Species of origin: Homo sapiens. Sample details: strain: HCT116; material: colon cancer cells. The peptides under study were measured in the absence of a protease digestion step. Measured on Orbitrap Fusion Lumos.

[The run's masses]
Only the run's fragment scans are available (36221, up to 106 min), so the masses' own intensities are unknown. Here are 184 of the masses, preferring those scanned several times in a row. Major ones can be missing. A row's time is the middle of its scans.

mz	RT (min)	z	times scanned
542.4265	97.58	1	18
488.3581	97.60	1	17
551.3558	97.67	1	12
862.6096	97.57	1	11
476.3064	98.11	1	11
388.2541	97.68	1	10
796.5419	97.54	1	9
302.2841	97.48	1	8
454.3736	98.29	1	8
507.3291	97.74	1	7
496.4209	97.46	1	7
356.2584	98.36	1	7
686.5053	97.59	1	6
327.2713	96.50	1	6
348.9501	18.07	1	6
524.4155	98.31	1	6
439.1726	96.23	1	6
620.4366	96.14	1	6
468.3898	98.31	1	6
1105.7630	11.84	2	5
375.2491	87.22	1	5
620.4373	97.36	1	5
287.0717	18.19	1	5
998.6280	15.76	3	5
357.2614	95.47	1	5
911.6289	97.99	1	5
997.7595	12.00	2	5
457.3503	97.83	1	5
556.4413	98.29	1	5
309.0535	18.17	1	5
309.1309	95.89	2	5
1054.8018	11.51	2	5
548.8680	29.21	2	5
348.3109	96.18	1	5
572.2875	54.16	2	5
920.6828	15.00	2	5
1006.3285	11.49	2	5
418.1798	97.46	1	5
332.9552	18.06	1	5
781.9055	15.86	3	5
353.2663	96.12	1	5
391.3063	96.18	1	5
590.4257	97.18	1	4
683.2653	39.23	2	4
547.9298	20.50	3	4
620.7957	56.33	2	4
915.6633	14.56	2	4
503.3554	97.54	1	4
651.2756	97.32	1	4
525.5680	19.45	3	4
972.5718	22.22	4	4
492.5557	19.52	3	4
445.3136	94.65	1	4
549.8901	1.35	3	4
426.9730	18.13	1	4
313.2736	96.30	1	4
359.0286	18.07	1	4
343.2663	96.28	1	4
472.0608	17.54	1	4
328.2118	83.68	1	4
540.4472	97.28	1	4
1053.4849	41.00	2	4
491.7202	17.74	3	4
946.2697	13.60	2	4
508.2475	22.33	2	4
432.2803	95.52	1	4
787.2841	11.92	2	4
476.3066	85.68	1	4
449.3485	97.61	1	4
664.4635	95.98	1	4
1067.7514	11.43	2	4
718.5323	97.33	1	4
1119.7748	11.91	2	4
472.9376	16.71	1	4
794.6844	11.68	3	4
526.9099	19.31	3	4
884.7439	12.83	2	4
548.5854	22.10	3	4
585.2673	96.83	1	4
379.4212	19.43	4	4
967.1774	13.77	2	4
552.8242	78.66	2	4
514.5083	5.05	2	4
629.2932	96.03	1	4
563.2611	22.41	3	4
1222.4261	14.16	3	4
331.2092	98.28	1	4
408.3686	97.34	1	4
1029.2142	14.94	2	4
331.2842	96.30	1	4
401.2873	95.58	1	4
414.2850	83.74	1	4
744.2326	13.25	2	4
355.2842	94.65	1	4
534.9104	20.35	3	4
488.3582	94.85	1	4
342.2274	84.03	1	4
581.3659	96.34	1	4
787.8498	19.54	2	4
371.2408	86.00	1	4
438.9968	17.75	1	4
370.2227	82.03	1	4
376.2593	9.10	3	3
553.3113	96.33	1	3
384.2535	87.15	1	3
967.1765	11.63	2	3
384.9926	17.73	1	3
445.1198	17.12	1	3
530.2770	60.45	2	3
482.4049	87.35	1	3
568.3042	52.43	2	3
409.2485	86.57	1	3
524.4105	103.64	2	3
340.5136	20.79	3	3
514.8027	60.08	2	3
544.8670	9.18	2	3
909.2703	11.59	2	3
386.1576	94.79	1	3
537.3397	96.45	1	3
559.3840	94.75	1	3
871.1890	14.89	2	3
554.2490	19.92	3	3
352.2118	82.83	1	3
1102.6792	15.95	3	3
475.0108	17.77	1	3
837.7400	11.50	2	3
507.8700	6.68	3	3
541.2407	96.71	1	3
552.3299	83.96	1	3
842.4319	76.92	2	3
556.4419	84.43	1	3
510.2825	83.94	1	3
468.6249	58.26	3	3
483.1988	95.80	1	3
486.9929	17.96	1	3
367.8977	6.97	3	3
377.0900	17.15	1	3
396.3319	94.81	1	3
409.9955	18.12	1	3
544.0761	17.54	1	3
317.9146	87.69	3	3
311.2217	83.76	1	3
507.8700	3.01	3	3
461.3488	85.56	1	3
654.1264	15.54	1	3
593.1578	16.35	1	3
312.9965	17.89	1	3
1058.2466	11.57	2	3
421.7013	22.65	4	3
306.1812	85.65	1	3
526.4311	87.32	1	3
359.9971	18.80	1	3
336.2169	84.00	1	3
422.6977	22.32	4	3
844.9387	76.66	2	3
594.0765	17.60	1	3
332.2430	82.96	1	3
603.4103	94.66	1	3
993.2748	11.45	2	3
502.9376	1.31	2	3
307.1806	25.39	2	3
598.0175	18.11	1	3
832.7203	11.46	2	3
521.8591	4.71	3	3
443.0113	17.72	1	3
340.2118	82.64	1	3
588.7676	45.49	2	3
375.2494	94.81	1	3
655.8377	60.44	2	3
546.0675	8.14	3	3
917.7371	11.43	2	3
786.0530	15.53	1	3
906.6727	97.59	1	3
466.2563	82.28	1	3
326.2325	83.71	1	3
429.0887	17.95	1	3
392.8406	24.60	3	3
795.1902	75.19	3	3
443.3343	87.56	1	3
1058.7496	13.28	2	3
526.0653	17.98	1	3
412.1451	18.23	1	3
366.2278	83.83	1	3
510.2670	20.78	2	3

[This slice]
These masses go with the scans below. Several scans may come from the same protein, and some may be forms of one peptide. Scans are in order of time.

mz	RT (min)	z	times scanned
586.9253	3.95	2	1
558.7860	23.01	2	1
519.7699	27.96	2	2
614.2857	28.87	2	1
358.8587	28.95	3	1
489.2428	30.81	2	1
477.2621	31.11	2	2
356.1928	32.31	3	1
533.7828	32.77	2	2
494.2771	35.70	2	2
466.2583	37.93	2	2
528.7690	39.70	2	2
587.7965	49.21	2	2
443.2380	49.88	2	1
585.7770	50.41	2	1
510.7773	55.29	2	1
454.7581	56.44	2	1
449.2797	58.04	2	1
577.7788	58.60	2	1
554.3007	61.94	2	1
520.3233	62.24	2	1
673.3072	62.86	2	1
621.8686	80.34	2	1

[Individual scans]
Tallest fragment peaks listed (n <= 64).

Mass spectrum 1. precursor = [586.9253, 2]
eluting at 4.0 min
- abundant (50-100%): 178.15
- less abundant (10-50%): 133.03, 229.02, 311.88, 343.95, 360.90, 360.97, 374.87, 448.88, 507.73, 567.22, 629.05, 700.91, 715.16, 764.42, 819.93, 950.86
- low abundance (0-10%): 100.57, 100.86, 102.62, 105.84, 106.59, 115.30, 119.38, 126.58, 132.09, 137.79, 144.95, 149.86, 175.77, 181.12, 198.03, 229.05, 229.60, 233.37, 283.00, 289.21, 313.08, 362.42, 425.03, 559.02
ID: none found

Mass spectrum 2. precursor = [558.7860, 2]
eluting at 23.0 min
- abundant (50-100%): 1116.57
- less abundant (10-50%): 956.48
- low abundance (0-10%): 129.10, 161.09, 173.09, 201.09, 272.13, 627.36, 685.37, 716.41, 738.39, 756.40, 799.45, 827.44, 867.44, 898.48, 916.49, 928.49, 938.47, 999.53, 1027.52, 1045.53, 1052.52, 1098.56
ID: AEAERKAAEAA (almost certain, 99%)
Source protein: MORF4 family associated protein 1 like 2 (MRFAP1L2, B2RBV5)
Peaks accounted for: 161.09 (y_2), 173.09 (a_2), 201.09 (b_2), 272.13 (b_3), 685.37 (b_6), 716.41 (y_7), 738.39 (b_7-H2O), 756.40 (b_7), 799.45 (a_8), 827.44 (b_8), 898.48 (y_9-H2O), 916.49 (y_9), 928.49 (a_9), 938.47 (b_9-H2O), 956.48 (b_9), 999.53 (a_10), 1027.52 (b_10), 1045.53 (y_10), 1116.57 (p)

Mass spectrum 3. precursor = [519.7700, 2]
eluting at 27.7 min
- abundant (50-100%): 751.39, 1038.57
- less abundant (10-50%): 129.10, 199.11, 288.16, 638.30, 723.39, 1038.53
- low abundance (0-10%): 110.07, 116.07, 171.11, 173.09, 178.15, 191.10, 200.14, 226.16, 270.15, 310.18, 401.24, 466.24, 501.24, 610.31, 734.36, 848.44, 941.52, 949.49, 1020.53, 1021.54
ID: RESQHIPTA (almost certain, 99%)
Source protein: KN motif and ankyrin repeat domain-containing protein 2 (KANK2, Q63ZY3)
Peaks accounted for: 110.07 (imm. H), 171.11 (int(PT-CO)), 173.09 (y_2-H2O), 191.10 (y_2), 199.11 (int(PT)), 270.15 (y_3-H2O), 288.16 (y_3), 401.24 (y_4), 466.24 (b_8-H2O²⁺), 501.24 (b_4), 610.31 (a_5), 638.30 (b_5), 723.39 (a_6), 734.36 (b_6-NH3), 751.39 (b_6), 848.44 (b_7), 949.49 (b_8), 1038.53 (p)

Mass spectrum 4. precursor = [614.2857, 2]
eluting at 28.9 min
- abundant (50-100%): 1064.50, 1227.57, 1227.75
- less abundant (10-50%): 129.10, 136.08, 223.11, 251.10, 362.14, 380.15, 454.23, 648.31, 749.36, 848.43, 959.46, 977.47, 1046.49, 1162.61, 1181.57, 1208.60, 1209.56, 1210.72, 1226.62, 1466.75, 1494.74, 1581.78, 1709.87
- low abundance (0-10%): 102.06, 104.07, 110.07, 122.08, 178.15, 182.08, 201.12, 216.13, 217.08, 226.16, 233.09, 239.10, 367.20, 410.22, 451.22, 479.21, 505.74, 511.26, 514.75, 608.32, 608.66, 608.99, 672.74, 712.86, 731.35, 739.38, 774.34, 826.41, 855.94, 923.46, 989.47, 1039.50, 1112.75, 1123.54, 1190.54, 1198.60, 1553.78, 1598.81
ID: YSEVTGHSKGY (almost certain, 99%)
Source protein: Ribonucleoprotein PTB-binding 2 (RAVER2, Q9HCJ3)
Peaks accounted for: 102.06 (imm. E), 110.07 (imm. H), 136.08 (imm. Y), 182.08 (y_1), 201.12 (int(VT)), 216.13 (int(SK)), 217.08 (int(SE)), 223.11 (a_2), 233.09 (b_2-H2O), 239.10 (y_2), 251.10 (b_2), 362.14 (b_3-H2O), 367.20 (y_3), 380.15 (b_3), 410.22 (int(GHSK)), 451.22 (a_4), 454.23 (y_4), 479.21 (b_4), 514.75 (b_10-H2O²⁺), 648.31 (y_6), 731.35 (y_7-H2O), 749.36 (y_7), 774.34 (b_7), 848.43 (y_8), 959.46 (y_9-H2O), 977.47 (y_9), 989.47 (b_9), 1046.49 (b_10), 1064.50 (y_10), 1227.57 (p)

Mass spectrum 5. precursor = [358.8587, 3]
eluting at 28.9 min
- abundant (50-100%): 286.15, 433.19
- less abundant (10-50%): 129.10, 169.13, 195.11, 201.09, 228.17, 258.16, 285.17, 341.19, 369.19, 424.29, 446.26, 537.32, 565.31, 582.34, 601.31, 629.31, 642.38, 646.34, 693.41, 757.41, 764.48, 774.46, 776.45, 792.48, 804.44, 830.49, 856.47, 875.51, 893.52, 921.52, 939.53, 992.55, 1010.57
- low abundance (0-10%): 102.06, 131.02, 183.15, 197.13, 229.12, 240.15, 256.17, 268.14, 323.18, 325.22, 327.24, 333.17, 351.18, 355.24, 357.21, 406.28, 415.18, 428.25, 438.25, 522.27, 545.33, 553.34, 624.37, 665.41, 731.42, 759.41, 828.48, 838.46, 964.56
ID: REM[+15.9949]PVKVEA (almost certain, 99%)
Source protein: Importin-7 (IPO7, O95373)
Peaks accounted for: 102.06 (imm. E), 201.09 (y_2-H2O), 258.16 (a_2), 268.14 (b_2-H2O), 286.15 (b_2), 325.22 (int(PVK)), 327.24 (int(VKV)), 357.21 (int(KVE)), 369.19 (b_3-CH4SO), 415.18 (b_3-H2O), 424.29 (int(PVKV)), 428.25 (y_4-H2O), 433.19 (b_3), 446.26 (y_4), 545.33 (y_5), 553.34 (int(PVKVE)), 565.31 (b_5-CH4SO), 601.31 (a_5), 624.37 (y_6-H2O), 629.31 (b_5), 642.38 (y_6), 693.41 (b_6-CH4SO), 757.41 (b_6), 792.48 (b_7-CH4SO), 828.48 (a_7), 838.46 (b_7-H2O), 856.47 (b_7), 921.52 (b_8-CH4SO)

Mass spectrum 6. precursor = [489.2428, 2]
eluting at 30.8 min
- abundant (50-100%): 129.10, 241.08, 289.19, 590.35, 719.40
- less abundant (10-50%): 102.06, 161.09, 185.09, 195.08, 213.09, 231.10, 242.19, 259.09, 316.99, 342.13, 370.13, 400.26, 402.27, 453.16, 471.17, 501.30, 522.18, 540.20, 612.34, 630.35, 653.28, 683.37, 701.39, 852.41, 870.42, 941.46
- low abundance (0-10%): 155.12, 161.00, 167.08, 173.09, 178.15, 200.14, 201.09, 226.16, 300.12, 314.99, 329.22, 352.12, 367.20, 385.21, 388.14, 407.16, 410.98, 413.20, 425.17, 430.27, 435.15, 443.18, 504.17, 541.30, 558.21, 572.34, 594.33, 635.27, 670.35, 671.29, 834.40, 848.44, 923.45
ID: EEETSIKAA (almost certain, 99%)
Source protein: WD repeat-containing protein 46 (WDR46, O15213)
Peaks accounted for: 102.06 (a_1), 161.09 (y_2), 200.14 (int(KA)), 231.10 (a_2), 241.08 (b_2-H2O), 242.19 (int(IK)), 259.09 (b_2), 289.19 (y_3), 329.22 (int(SIK)), 370.13 (b_3-H2O), 388.14 (b_3), 400.26 (int(SIKA)), 402.27 (y_4), 430.27 (int(TSIK)), 471.17 (b_4-H2O), 558.21 (b_5-H2O), 572.34 (y_6-H2O), 590.35 (y_6), 671.29 (b_6-H2O), 701.39 (y_7-H2O), 719.40 (y_7), 848.44 (y_8), 870.42 (b_8-H2O)

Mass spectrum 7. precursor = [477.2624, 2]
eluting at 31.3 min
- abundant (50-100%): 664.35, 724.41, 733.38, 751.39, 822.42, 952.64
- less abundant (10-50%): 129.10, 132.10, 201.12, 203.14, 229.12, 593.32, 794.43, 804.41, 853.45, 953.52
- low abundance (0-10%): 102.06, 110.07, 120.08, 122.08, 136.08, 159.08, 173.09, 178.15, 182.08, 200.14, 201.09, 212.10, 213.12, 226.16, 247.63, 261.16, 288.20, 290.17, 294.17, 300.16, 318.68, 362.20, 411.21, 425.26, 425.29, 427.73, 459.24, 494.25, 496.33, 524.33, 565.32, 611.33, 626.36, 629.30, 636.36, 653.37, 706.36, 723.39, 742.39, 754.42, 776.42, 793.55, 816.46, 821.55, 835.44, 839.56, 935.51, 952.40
ID: HRAEVASAL (almost certain, 99%)
Source protein: Autophagy-related protein 9A (ATG9A, Q7Z3C6)
Peaks accounted for: 102.06 (imm. E), 110.07 (imm. H), 132.10 (y_1), 159.08 (int(AS)), 173.09 (int(AE-CO)), 201.09 (int(AE)), 201.12 (int(EV-CO)), 203.14 (y_2), 229.12 (int(EV)), 247.63 (b_4²⁺), 290.17 (y_3), 294.17 (b_2), 300.16 (int(AEV)), 494.25 (b_4), 565.32 (a_5), 593.32 (b_5), 636.36 (a_6), 664.35 (b_6), 723.39 (a_7), 733.38 (b_7-H2O), 751.39 (b_7), 794.43 (a_8), 804.41 (b_8-H2O), 816.46 (y_8), 822.42 (b_8), 953.52 (p)

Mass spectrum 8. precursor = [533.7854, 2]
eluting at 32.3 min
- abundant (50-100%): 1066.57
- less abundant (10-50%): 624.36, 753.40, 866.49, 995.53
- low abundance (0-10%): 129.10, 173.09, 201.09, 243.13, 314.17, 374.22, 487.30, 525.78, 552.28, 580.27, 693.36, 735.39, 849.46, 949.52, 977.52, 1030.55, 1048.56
ID: AELEHLRQA (almost certain, 99%)
Source protein: Ski oncogene (SKI, P12755)
Peaks accounted for: 173.09 (a_2), 201.09 (b_2), 243.13 (int(EL)), 314.17 (b_3), 374.22 (y_3), 487.30 (y_4), 552.28 (a_5), 580.27 (b_5), 624.36 (y_5), 693.36 (b_6), 735.39 (y_6-H2O), 753.40 (y_6), 849.46 (b_7), 866.49 (y_7), 949.52 (a_8), 977.52 (b_8), 995.53 (y_8), 1066.57 (p)

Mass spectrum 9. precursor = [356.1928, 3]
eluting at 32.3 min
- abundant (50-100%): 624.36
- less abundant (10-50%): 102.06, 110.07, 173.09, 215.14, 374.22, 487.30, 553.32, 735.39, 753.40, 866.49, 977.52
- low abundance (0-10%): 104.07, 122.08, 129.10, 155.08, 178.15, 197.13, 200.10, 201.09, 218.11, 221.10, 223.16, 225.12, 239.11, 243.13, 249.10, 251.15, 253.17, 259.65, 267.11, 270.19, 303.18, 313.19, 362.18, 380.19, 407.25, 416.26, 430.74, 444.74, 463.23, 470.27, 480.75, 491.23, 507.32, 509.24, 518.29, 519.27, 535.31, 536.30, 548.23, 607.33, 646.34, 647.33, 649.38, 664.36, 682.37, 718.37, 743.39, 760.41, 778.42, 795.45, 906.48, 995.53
Same neutral mass as scan 8, in a different charge state and at about the same time. Shared peaks include scan 8's b_2, b_8, y_3, y_4, y_5, y_6, y_7 and y_8.
ID: AELEHLRQA (almost certain, 99%)
Source protein: Ski oncogene (SKI, P12755)
Peaks accounted for: 102.06 (imm. E), 110.07 (imm. H), 173.09 (a_2), 200.10 (y_2-H2O), 201.09 (b_2), 215.14 (int(EL-CO)), 218.11 (y_2), 223.16 (int(HL-CO)), 225.12 (int(EL-H2O)), 239.11 (int(EH-CO)), 243.13 (int(EL)), 249.10 (int(EH-H2O)), 251.15 (int(HL)), 267.11 (int(EH)), 270.19 (int(LR)), 362.18 (int(LEH-H2O)), 374.22 (y_3), 380.19 (int(LEH)), 407.25 (int(HLR)), 470.27 (y_4-NH3), 480.75 (b_8-NH3²⁺), 487.30 (y_4), 509.24 (int(ELEH)), 535.31 (int(HLRQ)), 536.30 (int(EHLR)), 607.33 (y_5-NH3), 624.36 (y_5), 735.39 (y_6-H2O), 753.40 (y_6), 866.49 (y_7), 977.52 (b_8), 995.53 (y_8)

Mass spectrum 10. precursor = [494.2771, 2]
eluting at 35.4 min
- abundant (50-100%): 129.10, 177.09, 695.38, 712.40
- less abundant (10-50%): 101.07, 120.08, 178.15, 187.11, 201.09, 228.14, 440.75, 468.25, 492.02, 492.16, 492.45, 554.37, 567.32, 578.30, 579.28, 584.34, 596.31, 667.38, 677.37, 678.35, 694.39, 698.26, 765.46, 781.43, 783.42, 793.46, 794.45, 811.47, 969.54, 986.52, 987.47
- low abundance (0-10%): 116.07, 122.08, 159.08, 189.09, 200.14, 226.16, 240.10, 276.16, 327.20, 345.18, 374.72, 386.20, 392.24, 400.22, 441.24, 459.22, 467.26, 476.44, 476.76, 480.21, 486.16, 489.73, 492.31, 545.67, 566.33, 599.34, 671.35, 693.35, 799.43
ID: QEKVVQVSA (almost certain, 98%)
Source protein: Regulator of chromosome condensation (RCC1, P18754)
Peaks accounted for: 101.07 (a_1), 159.08 (y_2-H2O), 177.09 (y_2), 187.11 (int(VS)), 200.14 (int(VQ-CO)), 228.14 (int(VQ)), 240.10 (b_2-H2O), 276.16 (y_3), 327.20 (int(VVQ)), 386.20 (b_3), 440.75 (b_8-H2O²⁺), 441.24 (b_8-NH3²⁺), 467.26 (b_4-H2O), 468.25 (b_4-NH3), 566.33 (b_5-H2O), 567.32 (b_5-NH3), 584.34 (b_5), 694.39 (b_6-H2O), 695.38 (b_6-NH3), 712.40 (b_6), 793.46 (b_7-H2O), 794.45 (b_7-NH3), 811.47 (b_7)

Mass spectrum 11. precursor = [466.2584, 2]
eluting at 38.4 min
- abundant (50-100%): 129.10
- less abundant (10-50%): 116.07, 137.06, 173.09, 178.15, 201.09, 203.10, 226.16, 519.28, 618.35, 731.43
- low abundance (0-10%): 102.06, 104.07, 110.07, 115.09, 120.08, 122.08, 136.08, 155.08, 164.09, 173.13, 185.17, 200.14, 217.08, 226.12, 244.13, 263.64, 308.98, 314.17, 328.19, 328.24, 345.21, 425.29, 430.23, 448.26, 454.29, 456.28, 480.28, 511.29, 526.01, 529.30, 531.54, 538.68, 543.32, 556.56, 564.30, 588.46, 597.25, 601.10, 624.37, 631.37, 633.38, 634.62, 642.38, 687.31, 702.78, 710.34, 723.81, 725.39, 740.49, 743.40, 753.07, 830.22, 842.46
ID: AELVDKSVA (almost certain, 99%)
Source protein: Chromodomain-helicase-DNA-binding protein 2 (CHD2, O14647)
Peaks accounted for: 102.06 (imm. E), 173.09 (a_2), 201.09 (b_2), 314.17 (b_3), 328.19 (int(LVD)), 430.23 (int(VDKS)), 456.28 (int(LVDK)), 519.28 (y_5), 618.35 (y_6), 725.39 (b_7-H2O), 731.43 (y_7), 743.40 (b_7), 842.46 (b_8)

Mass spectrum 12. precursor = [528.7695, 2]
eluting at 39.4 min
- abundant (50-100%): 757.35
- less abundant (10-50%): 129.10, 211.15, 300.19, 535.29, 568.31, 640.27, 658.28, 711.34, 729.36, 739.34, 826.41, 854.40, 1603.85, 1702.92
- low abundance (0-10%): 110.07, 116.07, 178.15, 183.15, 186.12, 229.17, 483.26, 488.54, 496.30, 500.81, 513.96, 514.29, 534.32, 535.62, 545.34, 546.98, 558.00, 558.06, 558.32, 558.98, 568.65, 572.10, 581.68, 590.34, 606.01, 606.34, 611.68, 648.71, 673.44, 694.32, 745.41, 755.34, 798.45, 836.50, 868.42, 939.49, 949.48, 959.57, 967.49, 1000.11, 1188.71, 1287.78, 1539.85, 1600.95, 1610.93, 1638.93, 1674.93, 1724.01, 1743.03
ID: EEERNVPLA (almost certain, 99%)
Source protein: Cyclin-G1 (CCNG1, P51959)
Peaks accounted for: 300.19 (y_3), 640.27 (b_5-H2O), 658.28 (b_5), 729.36 (a_6), 739.34 (b_6-H2O), 757.35 (b_6), 798.45 (y_7), 826.41 (a_7), 854.40 (b_7), 939.49 (a_8), 949.48 (b_8-H2O), 967.49 (b_8)

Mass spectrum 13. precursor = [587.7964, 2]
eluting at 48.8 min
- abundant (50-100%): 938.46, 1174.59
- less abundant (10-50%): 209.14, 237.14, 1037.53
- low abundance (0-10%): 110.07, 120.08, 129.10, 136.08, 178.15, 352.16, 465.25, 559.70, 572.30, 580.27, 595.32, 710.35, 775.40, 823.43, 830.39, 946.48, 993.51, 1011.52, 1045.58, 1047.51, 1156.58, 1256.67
ID: HVDLDSGLRY (almost certain, 99%)
Source protein: Zinc finger CCHC domain-containing protein 14 (ZCCHC14, Q8WYQ9)
Peaks accounted for: 110.07 (imm. H), 136.08 (imm. Y), 209.14 (a_2), 237.14 (b_2), 352.16 (b_3), 465.25 (b_4), 580.27 (b_5), 595.32 (y_5), 710.35 (y_6), 823.43 (y_7), 938.46 (y_8), 993.51 (b_9), 1037.53 (y_9), 1174.59 (p)

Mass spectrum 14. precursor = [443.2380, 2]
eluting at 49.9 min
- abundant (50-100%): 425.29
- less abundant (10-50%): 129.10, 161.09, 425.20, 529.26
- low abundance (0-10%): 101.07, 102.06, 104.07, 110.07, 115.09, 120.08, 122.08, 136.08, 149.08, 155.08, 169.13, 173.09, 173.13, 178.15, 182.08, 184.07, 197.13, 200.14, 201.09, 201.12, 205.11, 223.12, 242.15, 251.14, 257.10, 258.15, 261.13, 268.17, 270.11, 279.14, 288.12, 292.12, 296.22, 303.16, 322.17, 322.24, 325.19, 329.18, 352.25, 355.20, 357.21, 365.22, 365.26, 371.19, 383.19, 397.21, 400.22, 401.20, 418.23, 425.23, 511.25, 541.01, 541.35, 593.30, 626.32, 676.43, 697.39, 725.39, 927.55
ID: AESLQPVAA (almost certain, 99%)
Source protein: Biorientation of chromosomes in cell division protein 1-like 1 (BOD1L1, Q8NFC6)
Peaks accounted for: 101.07 (imm. Q), 102.06 (imm. E), 161.09 (y_2), 173.09 (a_2), 201.09 (b_2), 242.15 (y_3-H2O), 268.17 (int(PVA)), 270.11 (b_3-H2O), 288.12 (b_3), 325.19 (int(QPV)), 329.18 (int(SLQ)), 357.21 (y_4), 383.19 (b_4-H2O), 401.20 (b_4), 511.25 (b_5-H2O), 529.26 (b_5), 626.32 (b_6), 697.39 (a_7), 725.39 (b_7)

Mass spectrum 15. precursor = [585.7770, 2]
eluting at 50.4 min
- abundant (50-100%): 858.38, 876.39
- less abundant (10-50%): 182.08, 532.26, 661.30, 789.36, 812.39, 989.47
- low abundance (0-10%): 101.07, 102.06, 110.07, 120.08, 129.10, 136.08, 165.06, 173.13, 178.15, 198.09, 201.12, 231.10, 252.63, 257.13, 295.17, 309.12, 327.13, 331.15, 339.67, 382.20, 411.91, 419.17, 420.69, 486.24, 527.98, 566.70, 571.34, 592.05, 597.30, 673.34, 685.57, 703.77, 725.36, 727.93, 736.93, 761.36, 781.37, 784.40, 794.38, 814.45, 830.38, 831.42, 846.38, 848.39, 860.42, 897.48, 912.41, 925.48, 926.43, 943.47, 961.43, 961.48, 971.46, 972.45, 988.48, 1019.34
ID: RM[+15.9949]DIEQSLY (almost certain, 99%)
Source protein: SWI/SNF-related matrix-associated actin-dependent regulator of chromatin subfamily A member 1 (SMARCA1, P28370)
Peaks accounted for: 101.07 (imm. Q), 102.06 (imm. E), 136.08 (imm. Y), 173.13 (int(SL-CO)), 182.08 (y_1), 201.12 (int(SL)), 295.17 (y_2), 331.15 (b_5²⁺), 382.20 (y_3), 419.17 (b_3), 486.24 (b_8-H2O²⁺), 532.26 (b_4), 597.30 (b_5-CH4SO), 661.30 (b_5), 725.36 (b_6-CH4SO), 761.36 (a_6), 789.36 (b_6), 812.39 (b_7-CH4SO), 848.39 (a_7), 858.38 (b_7-H2O), 876.39 (b_7), 925.48 (b_8-CH4SO), 961.48 (a_8), 971.46 (b_8-H2O), 972.45 (b_8-NH3), 989.47 (b_8)

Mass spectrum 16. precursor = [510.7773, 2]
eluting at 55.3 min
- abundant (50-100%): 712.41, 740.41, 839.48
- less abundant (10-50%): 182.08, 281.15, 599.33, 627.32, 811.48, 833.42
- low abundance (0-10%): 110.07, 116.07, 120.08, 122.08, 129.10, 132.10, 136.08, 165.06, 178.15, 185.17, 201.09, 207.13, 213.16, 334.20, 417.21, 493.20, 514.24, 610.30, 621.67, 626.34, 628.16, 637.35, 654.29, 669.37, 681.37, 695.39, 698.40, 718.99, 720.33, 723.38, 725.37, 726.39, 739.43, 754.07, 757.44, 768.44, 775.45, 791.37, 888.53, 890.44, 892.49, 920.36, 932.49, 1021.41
ID: GADRNLLVY (almost certain, 99%)
Source protein: Zinc finger protein 430 (ZNF430, Q9H8G1)
Peaks accounted for: 136.08 (imm. Y), 182.08 (y_1), 185.17 (int(LV-CO)), 213.16 (int(LV)), 281.15 (y_2), 514.24 (b_5), 599.33 (a_6), 610.30 (b_6-NH3), 627.32 (b_6), 712.41 (a_7), 723.38 (b_7-NH3), 740.41 (b_7), 811.48 (a_8), 839.48 (b_8), 892.49 (y_7)

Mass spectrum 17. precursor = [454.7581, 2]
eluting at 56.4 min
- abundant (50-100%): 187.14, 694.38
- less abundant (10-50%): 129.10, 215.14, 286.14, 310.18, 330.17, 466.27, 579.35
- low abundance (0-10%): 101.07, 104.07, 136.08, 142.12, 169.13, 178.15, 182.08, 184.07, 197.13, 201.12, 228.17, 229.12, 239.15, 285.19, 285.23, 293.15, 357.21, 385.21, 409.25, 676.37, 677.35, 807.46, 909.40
ID: TIDIGVKY (almost certain, 99%)
Source protein: Calponin-3 (CNN3, Q15417)
Peaks accounted for: 136.08 (imm. Y), 182.08 (y_1), 187.14 (a_2), 197.13 (b_2-H2O), 201.12 (int(ID-CO)), 215.14 (b_2), 228.17 (int(VK)), 229.12 (int(ID)), 285.19 (int(GVK)), 286.14 (int(DIG)), 293.15 (y_2-NH3), 310.18 (y_2), 330.17 (b_3), 385.21 (int(DIGV)), 409.25 (y_3), 466.27 (y_4), 579.35 (y_5), 676.37 (y_6-H2O), 677.35 (y_6-NH3), 694.38 (y_6), 807.46 (y_7)

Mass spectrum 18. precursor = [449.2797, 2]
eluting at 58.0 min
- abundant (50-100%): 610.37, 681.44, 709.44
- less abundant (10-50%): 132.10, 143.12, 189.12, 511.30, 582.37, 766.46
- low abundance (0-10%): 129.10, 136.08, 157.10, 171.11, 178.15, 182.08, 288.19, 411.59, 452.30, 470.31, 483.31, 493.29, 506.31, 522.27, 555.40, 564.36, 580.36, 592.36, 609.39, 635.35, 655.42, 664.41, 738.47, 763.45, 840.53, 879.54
ID: RLGPSVVGL (almost certain, 99%)
Source protein: Protein RRP5 homolog (PDCD11, Q14690)
Peaks accounted for: 129.10 (int(VG-CO)), 132.10 (y_1), 157.10 (int(VG)), 171.11 (y_2-H2O), 189.12 (y_2), 288.19 (y_3), 483.31 (a_5), 493.29 (b_5-H2O), 511.30 (b_5), 582.37 (a_6), 592.36 (b_6-H2O), 610.37 (b_6), 681.44 (a_7), 709.44 (b_7), 738.47 (a_8), 766.46 (b_8)

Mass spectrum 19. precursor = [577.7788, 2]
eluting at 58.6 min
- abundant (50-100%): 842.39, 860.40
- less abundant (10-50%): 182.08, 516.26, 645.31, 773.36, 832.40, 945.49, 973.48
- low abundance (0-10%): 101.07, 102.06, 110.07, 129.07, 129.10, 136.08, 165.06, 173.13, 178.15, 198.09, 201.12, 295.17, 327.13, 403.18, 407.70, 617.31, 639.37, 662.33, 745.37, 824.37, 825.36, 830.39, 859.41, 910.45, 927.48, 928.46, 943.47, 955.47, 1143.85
Against scan 15, this peptide measures about 16.00 Da lighter. Shared peaks include that scan's y_1 and y_2. Shifted by that mass: that scan's b_3 to 403.18, b_4 to 516.26, b_5 to 645.31, b_6 to 773.36, b_7 to 860.40.
ID: RMDIEQSLY (almost certain, 99%)
Source protein: SWI/SNF-related matrix-associated actin-dependent regulator of chromatin subfamily A member 1 (SMARCA1, P28370)
Peaks accounted for: 101.07 (imm. Q), 102.06 (imm. E), 136.08 (imm. Y), 173.13 (int(SL-CO)), 182.08 (y_1), 201.12 (int(SL)), 295.17 (y_2), 403.18 (b_3), 516.26 (b_4), 617.31 (a_5), 645.31 (b_5), 745.37 (a_6), 773.36 (b_6), 832.40 (a_7), 842.39 (b_7-H2O), 860.40 (b_7), 945.49 (a_8), 955.47 (b_8-H2O), 973.48 (b_8)

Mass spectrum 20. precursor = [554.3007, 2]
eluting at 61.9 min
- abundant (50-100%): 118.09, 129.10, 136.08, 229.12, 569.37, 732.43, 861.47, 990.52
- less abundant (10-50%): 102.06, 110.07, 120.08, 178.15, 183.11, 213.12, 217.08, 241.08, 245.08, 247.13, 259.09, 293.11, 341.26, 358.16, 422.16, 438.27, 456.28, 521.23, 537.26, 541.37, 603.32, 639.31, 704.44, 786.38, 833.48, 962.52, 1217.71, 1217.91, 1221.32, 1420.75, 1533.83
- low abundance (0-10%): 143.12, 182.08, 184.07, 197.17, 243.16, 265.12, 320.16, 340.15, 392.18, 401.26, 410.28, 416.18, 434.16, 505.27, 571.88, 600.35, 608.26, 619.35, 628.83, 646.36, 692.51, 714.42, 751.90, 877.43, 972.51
ID: LDVLKYEEV (more likely than not, 80%) / LDVKLYEEV (less likely, 15%)
Source protein: 5-taurinomethyluridine-[tRNA] synthase subunit MTO1, mitochondrial (MTO1, Q9Y2Z2), if the peptide is right
Peaks accounted for (best match): 102.06 (imm. E), 118.09 (y_1), 136.08 (imm. Y), 229.12 (b_2), 241.08 (int(EE-H2O)), 247.13 (y_2), 259.09 (int(EE)), 265.12 (int(YE-CO)), 293.11 (int(YE)), 341.26 (int(VLK)), 358.16 (y_3-H2O), 422.16 (int(YEE)), 456.28 (int(DVLK)), 521.23 (y_4-H2O), 541.37 (a_5), 569.37 (b_5), 704.44 (a_6), 714.42 (b_6-H2O), 732.43 (b_6), 833.48 (a_7), 861.47 (b_7), 962.52 (a_8), 972.51 (b_8-H2O), 990.52 (b_8)

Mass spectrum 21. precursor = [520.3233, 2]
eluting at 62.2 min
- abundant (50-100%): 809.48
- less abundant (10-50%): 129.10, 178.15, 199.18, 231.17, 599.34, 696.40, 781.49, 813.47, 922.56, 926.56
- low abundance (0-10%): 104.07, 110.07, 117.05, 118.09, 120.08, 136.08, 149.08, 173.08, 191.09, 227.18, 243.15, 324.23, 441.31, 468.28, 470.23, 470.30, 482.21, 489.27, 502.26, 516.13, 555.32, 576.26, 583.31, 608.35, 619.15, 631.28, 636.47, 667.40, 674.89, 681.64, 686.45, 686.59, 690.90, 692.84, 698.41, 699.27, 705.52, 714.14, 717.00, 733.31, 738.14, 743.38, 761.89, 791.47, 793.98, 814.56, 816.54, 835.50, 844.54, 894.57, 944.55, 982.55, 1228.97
ID: ILDKEPIIV (almost certain, 99%)
Source protein: Membrane-associated guanylate kinase, WW and PDZ domain-containing protein 1 (MAGI1, Q96QZ7)
Peaks accounted for: 118.09 (y_1), 199.18 (a_2), 227.18 (b_2), 231.17 (y_2), 324.23 (int(PII)), 441.31 (y_4), 468.28 (int(KEPI)), 470.23 (int(DKEP)), 470.30 (b_4), 599.34 (b_5), 696.40 (b_6), 781.49 (a_7), 791.47 (b_7-H2O), 809.48 (b_7), 813.47 (y_7), 894.57 (a_8), 922.56 (b_8), 926.56 (y_8)

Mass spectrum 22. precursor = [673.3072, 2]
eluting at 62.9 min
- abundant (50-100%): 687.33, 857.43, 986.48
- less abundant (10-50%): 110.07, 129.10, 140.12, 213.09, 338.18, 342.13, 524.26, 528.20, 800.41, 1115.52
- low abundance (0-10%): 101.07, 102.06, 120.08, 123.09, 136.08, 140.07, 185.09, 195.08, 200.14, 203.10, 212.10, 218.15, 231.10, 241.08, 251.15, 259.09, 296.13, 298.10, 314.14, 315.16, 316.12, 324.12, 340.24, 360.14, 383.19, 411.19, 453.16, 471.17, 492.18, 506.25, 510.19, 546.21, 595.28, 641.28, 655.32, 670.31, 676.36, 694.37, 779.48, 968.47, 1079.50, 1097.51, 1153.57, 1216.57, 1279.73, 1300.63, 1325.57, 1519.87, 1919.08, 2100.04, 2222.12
ID: ETEEGIYWRY (almost certain, 99%)
Source protein: Kremen protein 2 (KREMEN2, Q8NCW0)
Peaks accounted for: 102.06 (a_1), 136.08 (imm. Y), 203.10 (a_2), 213.09 (b_2-H2O), 231.10 (b_2), 241.08 (int(EE-H2O)), 259.09 (int(EE)), 298.10 (int(EEG-H2O)), 316.12 (int(EEG)), 338.18 (y_2), 342.13 (b_3-H2O), 360.14 (b_3), 471.17 (b_4-H2O), 506.25 (y_3-H2O), 524.26 (y_3), 528.20 (b_5-H2O), 546.21 (b_5), 641.28 (b_6-H2O), 670.31 (y_4-NH3), 687.33 (y_4), 800.41 (y_5), 857.43 (y_6), 968.47 (y_7-H2O), 986.48 (y_7), 1097.51 (y_8-H2O), 1115.52 (y_8), 1216.57 (y_9)

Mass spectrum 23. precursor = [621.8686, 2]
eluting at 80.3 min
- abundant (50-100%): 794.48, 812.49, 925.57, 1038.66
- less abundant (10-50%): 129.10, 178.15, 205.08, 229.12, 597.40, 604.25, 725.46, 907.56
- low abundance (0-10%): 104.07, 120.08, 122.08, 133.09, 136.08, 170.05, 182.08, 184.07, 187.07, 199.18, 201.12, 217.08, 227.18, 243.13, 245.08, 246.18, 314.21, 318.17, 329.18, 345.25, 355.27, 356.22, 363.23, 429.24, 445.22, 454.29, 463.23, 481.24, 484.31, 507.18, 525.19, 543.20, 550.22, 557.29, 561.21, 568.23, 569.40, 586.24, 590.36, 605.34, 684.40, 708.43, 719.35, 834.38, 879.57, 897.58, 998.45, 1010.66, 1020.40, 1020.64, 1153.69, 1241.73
ID: KLLEIQSLLDA (almost certain, 99%)
Source protein: MORF4 family associated protein 1 like 2 (MRFAP1L2, B2RBV5)
Peaks accounted for: 187.07 (y_2-H2O), 199.18 (int(LL-CO)), 201.12 (int(SL)), 205.08 (y_2), 227.18 (int(LL)), 229.12 (int(LD)), 243.13 (int(LE)), 314.21 (int(SLL)), 318.17 (y_3), 329.18 (int(IQS)), 355.27 (b_3), 356.22 (int(LLE)), 363.23 (b_6²⁺), 429.24 (int(SLLD)), 454.29 (b_8-H2O²⁺), 484.31 (b_4), 569.40 (a_5), 597.40 (b_5), 708.43 (b_6-NH3), 725.46 (b_6), 794.48 (b_7-H2O), 812.49 (b_7), 897.58 (a_8), 907.56 (b_8-H2O), 925.57 (b_8), 1010.66 (a_9), 1020.64 (b_9-H2O), 1038.66 (b_9), 1153.69 (b_10)

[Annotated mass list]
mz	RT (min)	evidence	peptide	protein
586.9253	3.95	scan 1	unlabelled	-
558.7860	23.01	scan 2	AEAERKAAEAA	MRFAP1L2
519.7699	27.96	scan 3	RESQHIPTA	KANK2
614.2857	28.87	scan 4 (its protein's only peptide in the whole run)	YSEVTGHSKGY	RAVER2 (rests on one peptide)
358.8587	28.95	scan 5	REM[+15.9949]PVKVEA	IPO7
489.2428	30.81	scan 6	EEETSIKAA	WDR46
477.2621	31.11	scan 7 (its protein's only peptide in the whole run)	HRAEVASAL	ATG9A (rests on one peptide)
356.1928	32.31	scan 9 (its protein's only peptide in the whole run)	AELEHLRQA	SKI (rests on one peptide)
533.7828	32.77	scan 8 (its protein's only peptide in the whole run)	AELEHLRQA	SKI (rests on one peptide)
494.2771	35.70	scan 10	QEKVVQVSA	RCC1
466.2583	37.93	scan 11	AELVDKSVA	CHD2
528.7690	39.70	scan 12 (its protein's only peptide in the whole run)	EEERNVPLA	CCNG1 (rests on one peptide)
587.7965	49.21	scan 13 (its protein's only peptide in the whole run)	HVDLDSGLRY	ZCCHC14 (rests on one peptide)
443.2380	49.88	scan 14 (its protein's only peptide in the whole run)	AESLQPVAA	BOD1L1 (rests on one peptide)
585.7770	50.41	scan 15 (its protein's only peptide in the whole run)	RM[+15.9949]DIEQSLY	SMARCA1 (rests on one peptide)
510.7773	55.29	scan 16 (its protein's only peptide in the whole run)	GADRNLLVY	ZNF430 (rests on one peptide)
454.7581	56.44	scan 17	TIDIGVKY	CNN3
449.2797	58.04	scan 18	RLGPSVVGL	PDCD11
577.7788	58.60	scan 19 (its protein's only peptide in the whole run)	RMDIEQSLY	SMARCA1 (rests on one peptide)
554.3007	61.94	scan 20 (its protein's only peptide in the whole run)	LDVLKYEEV (uncertain)	MTO1, if the peptide is right (rests on one peptide)
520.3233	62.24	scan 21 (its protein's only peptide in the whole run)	ILDKEPIIV	MAGI1 (rests on one peptide)
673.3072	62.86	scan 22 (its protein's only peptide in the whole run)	ETEEGIYWRY	KREMEN2 (rests on one peptide)
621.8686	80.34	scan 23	KLLEIQSLLDA	MRFAP1L2

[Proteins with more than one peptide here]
- Scans 2 and 23: 2 peptides of MORF4 family associated protein 1 like 2 (MRFAP1L2, B2RBV5). These scans cover residues 48-58 and 90-100 of its 119 residues.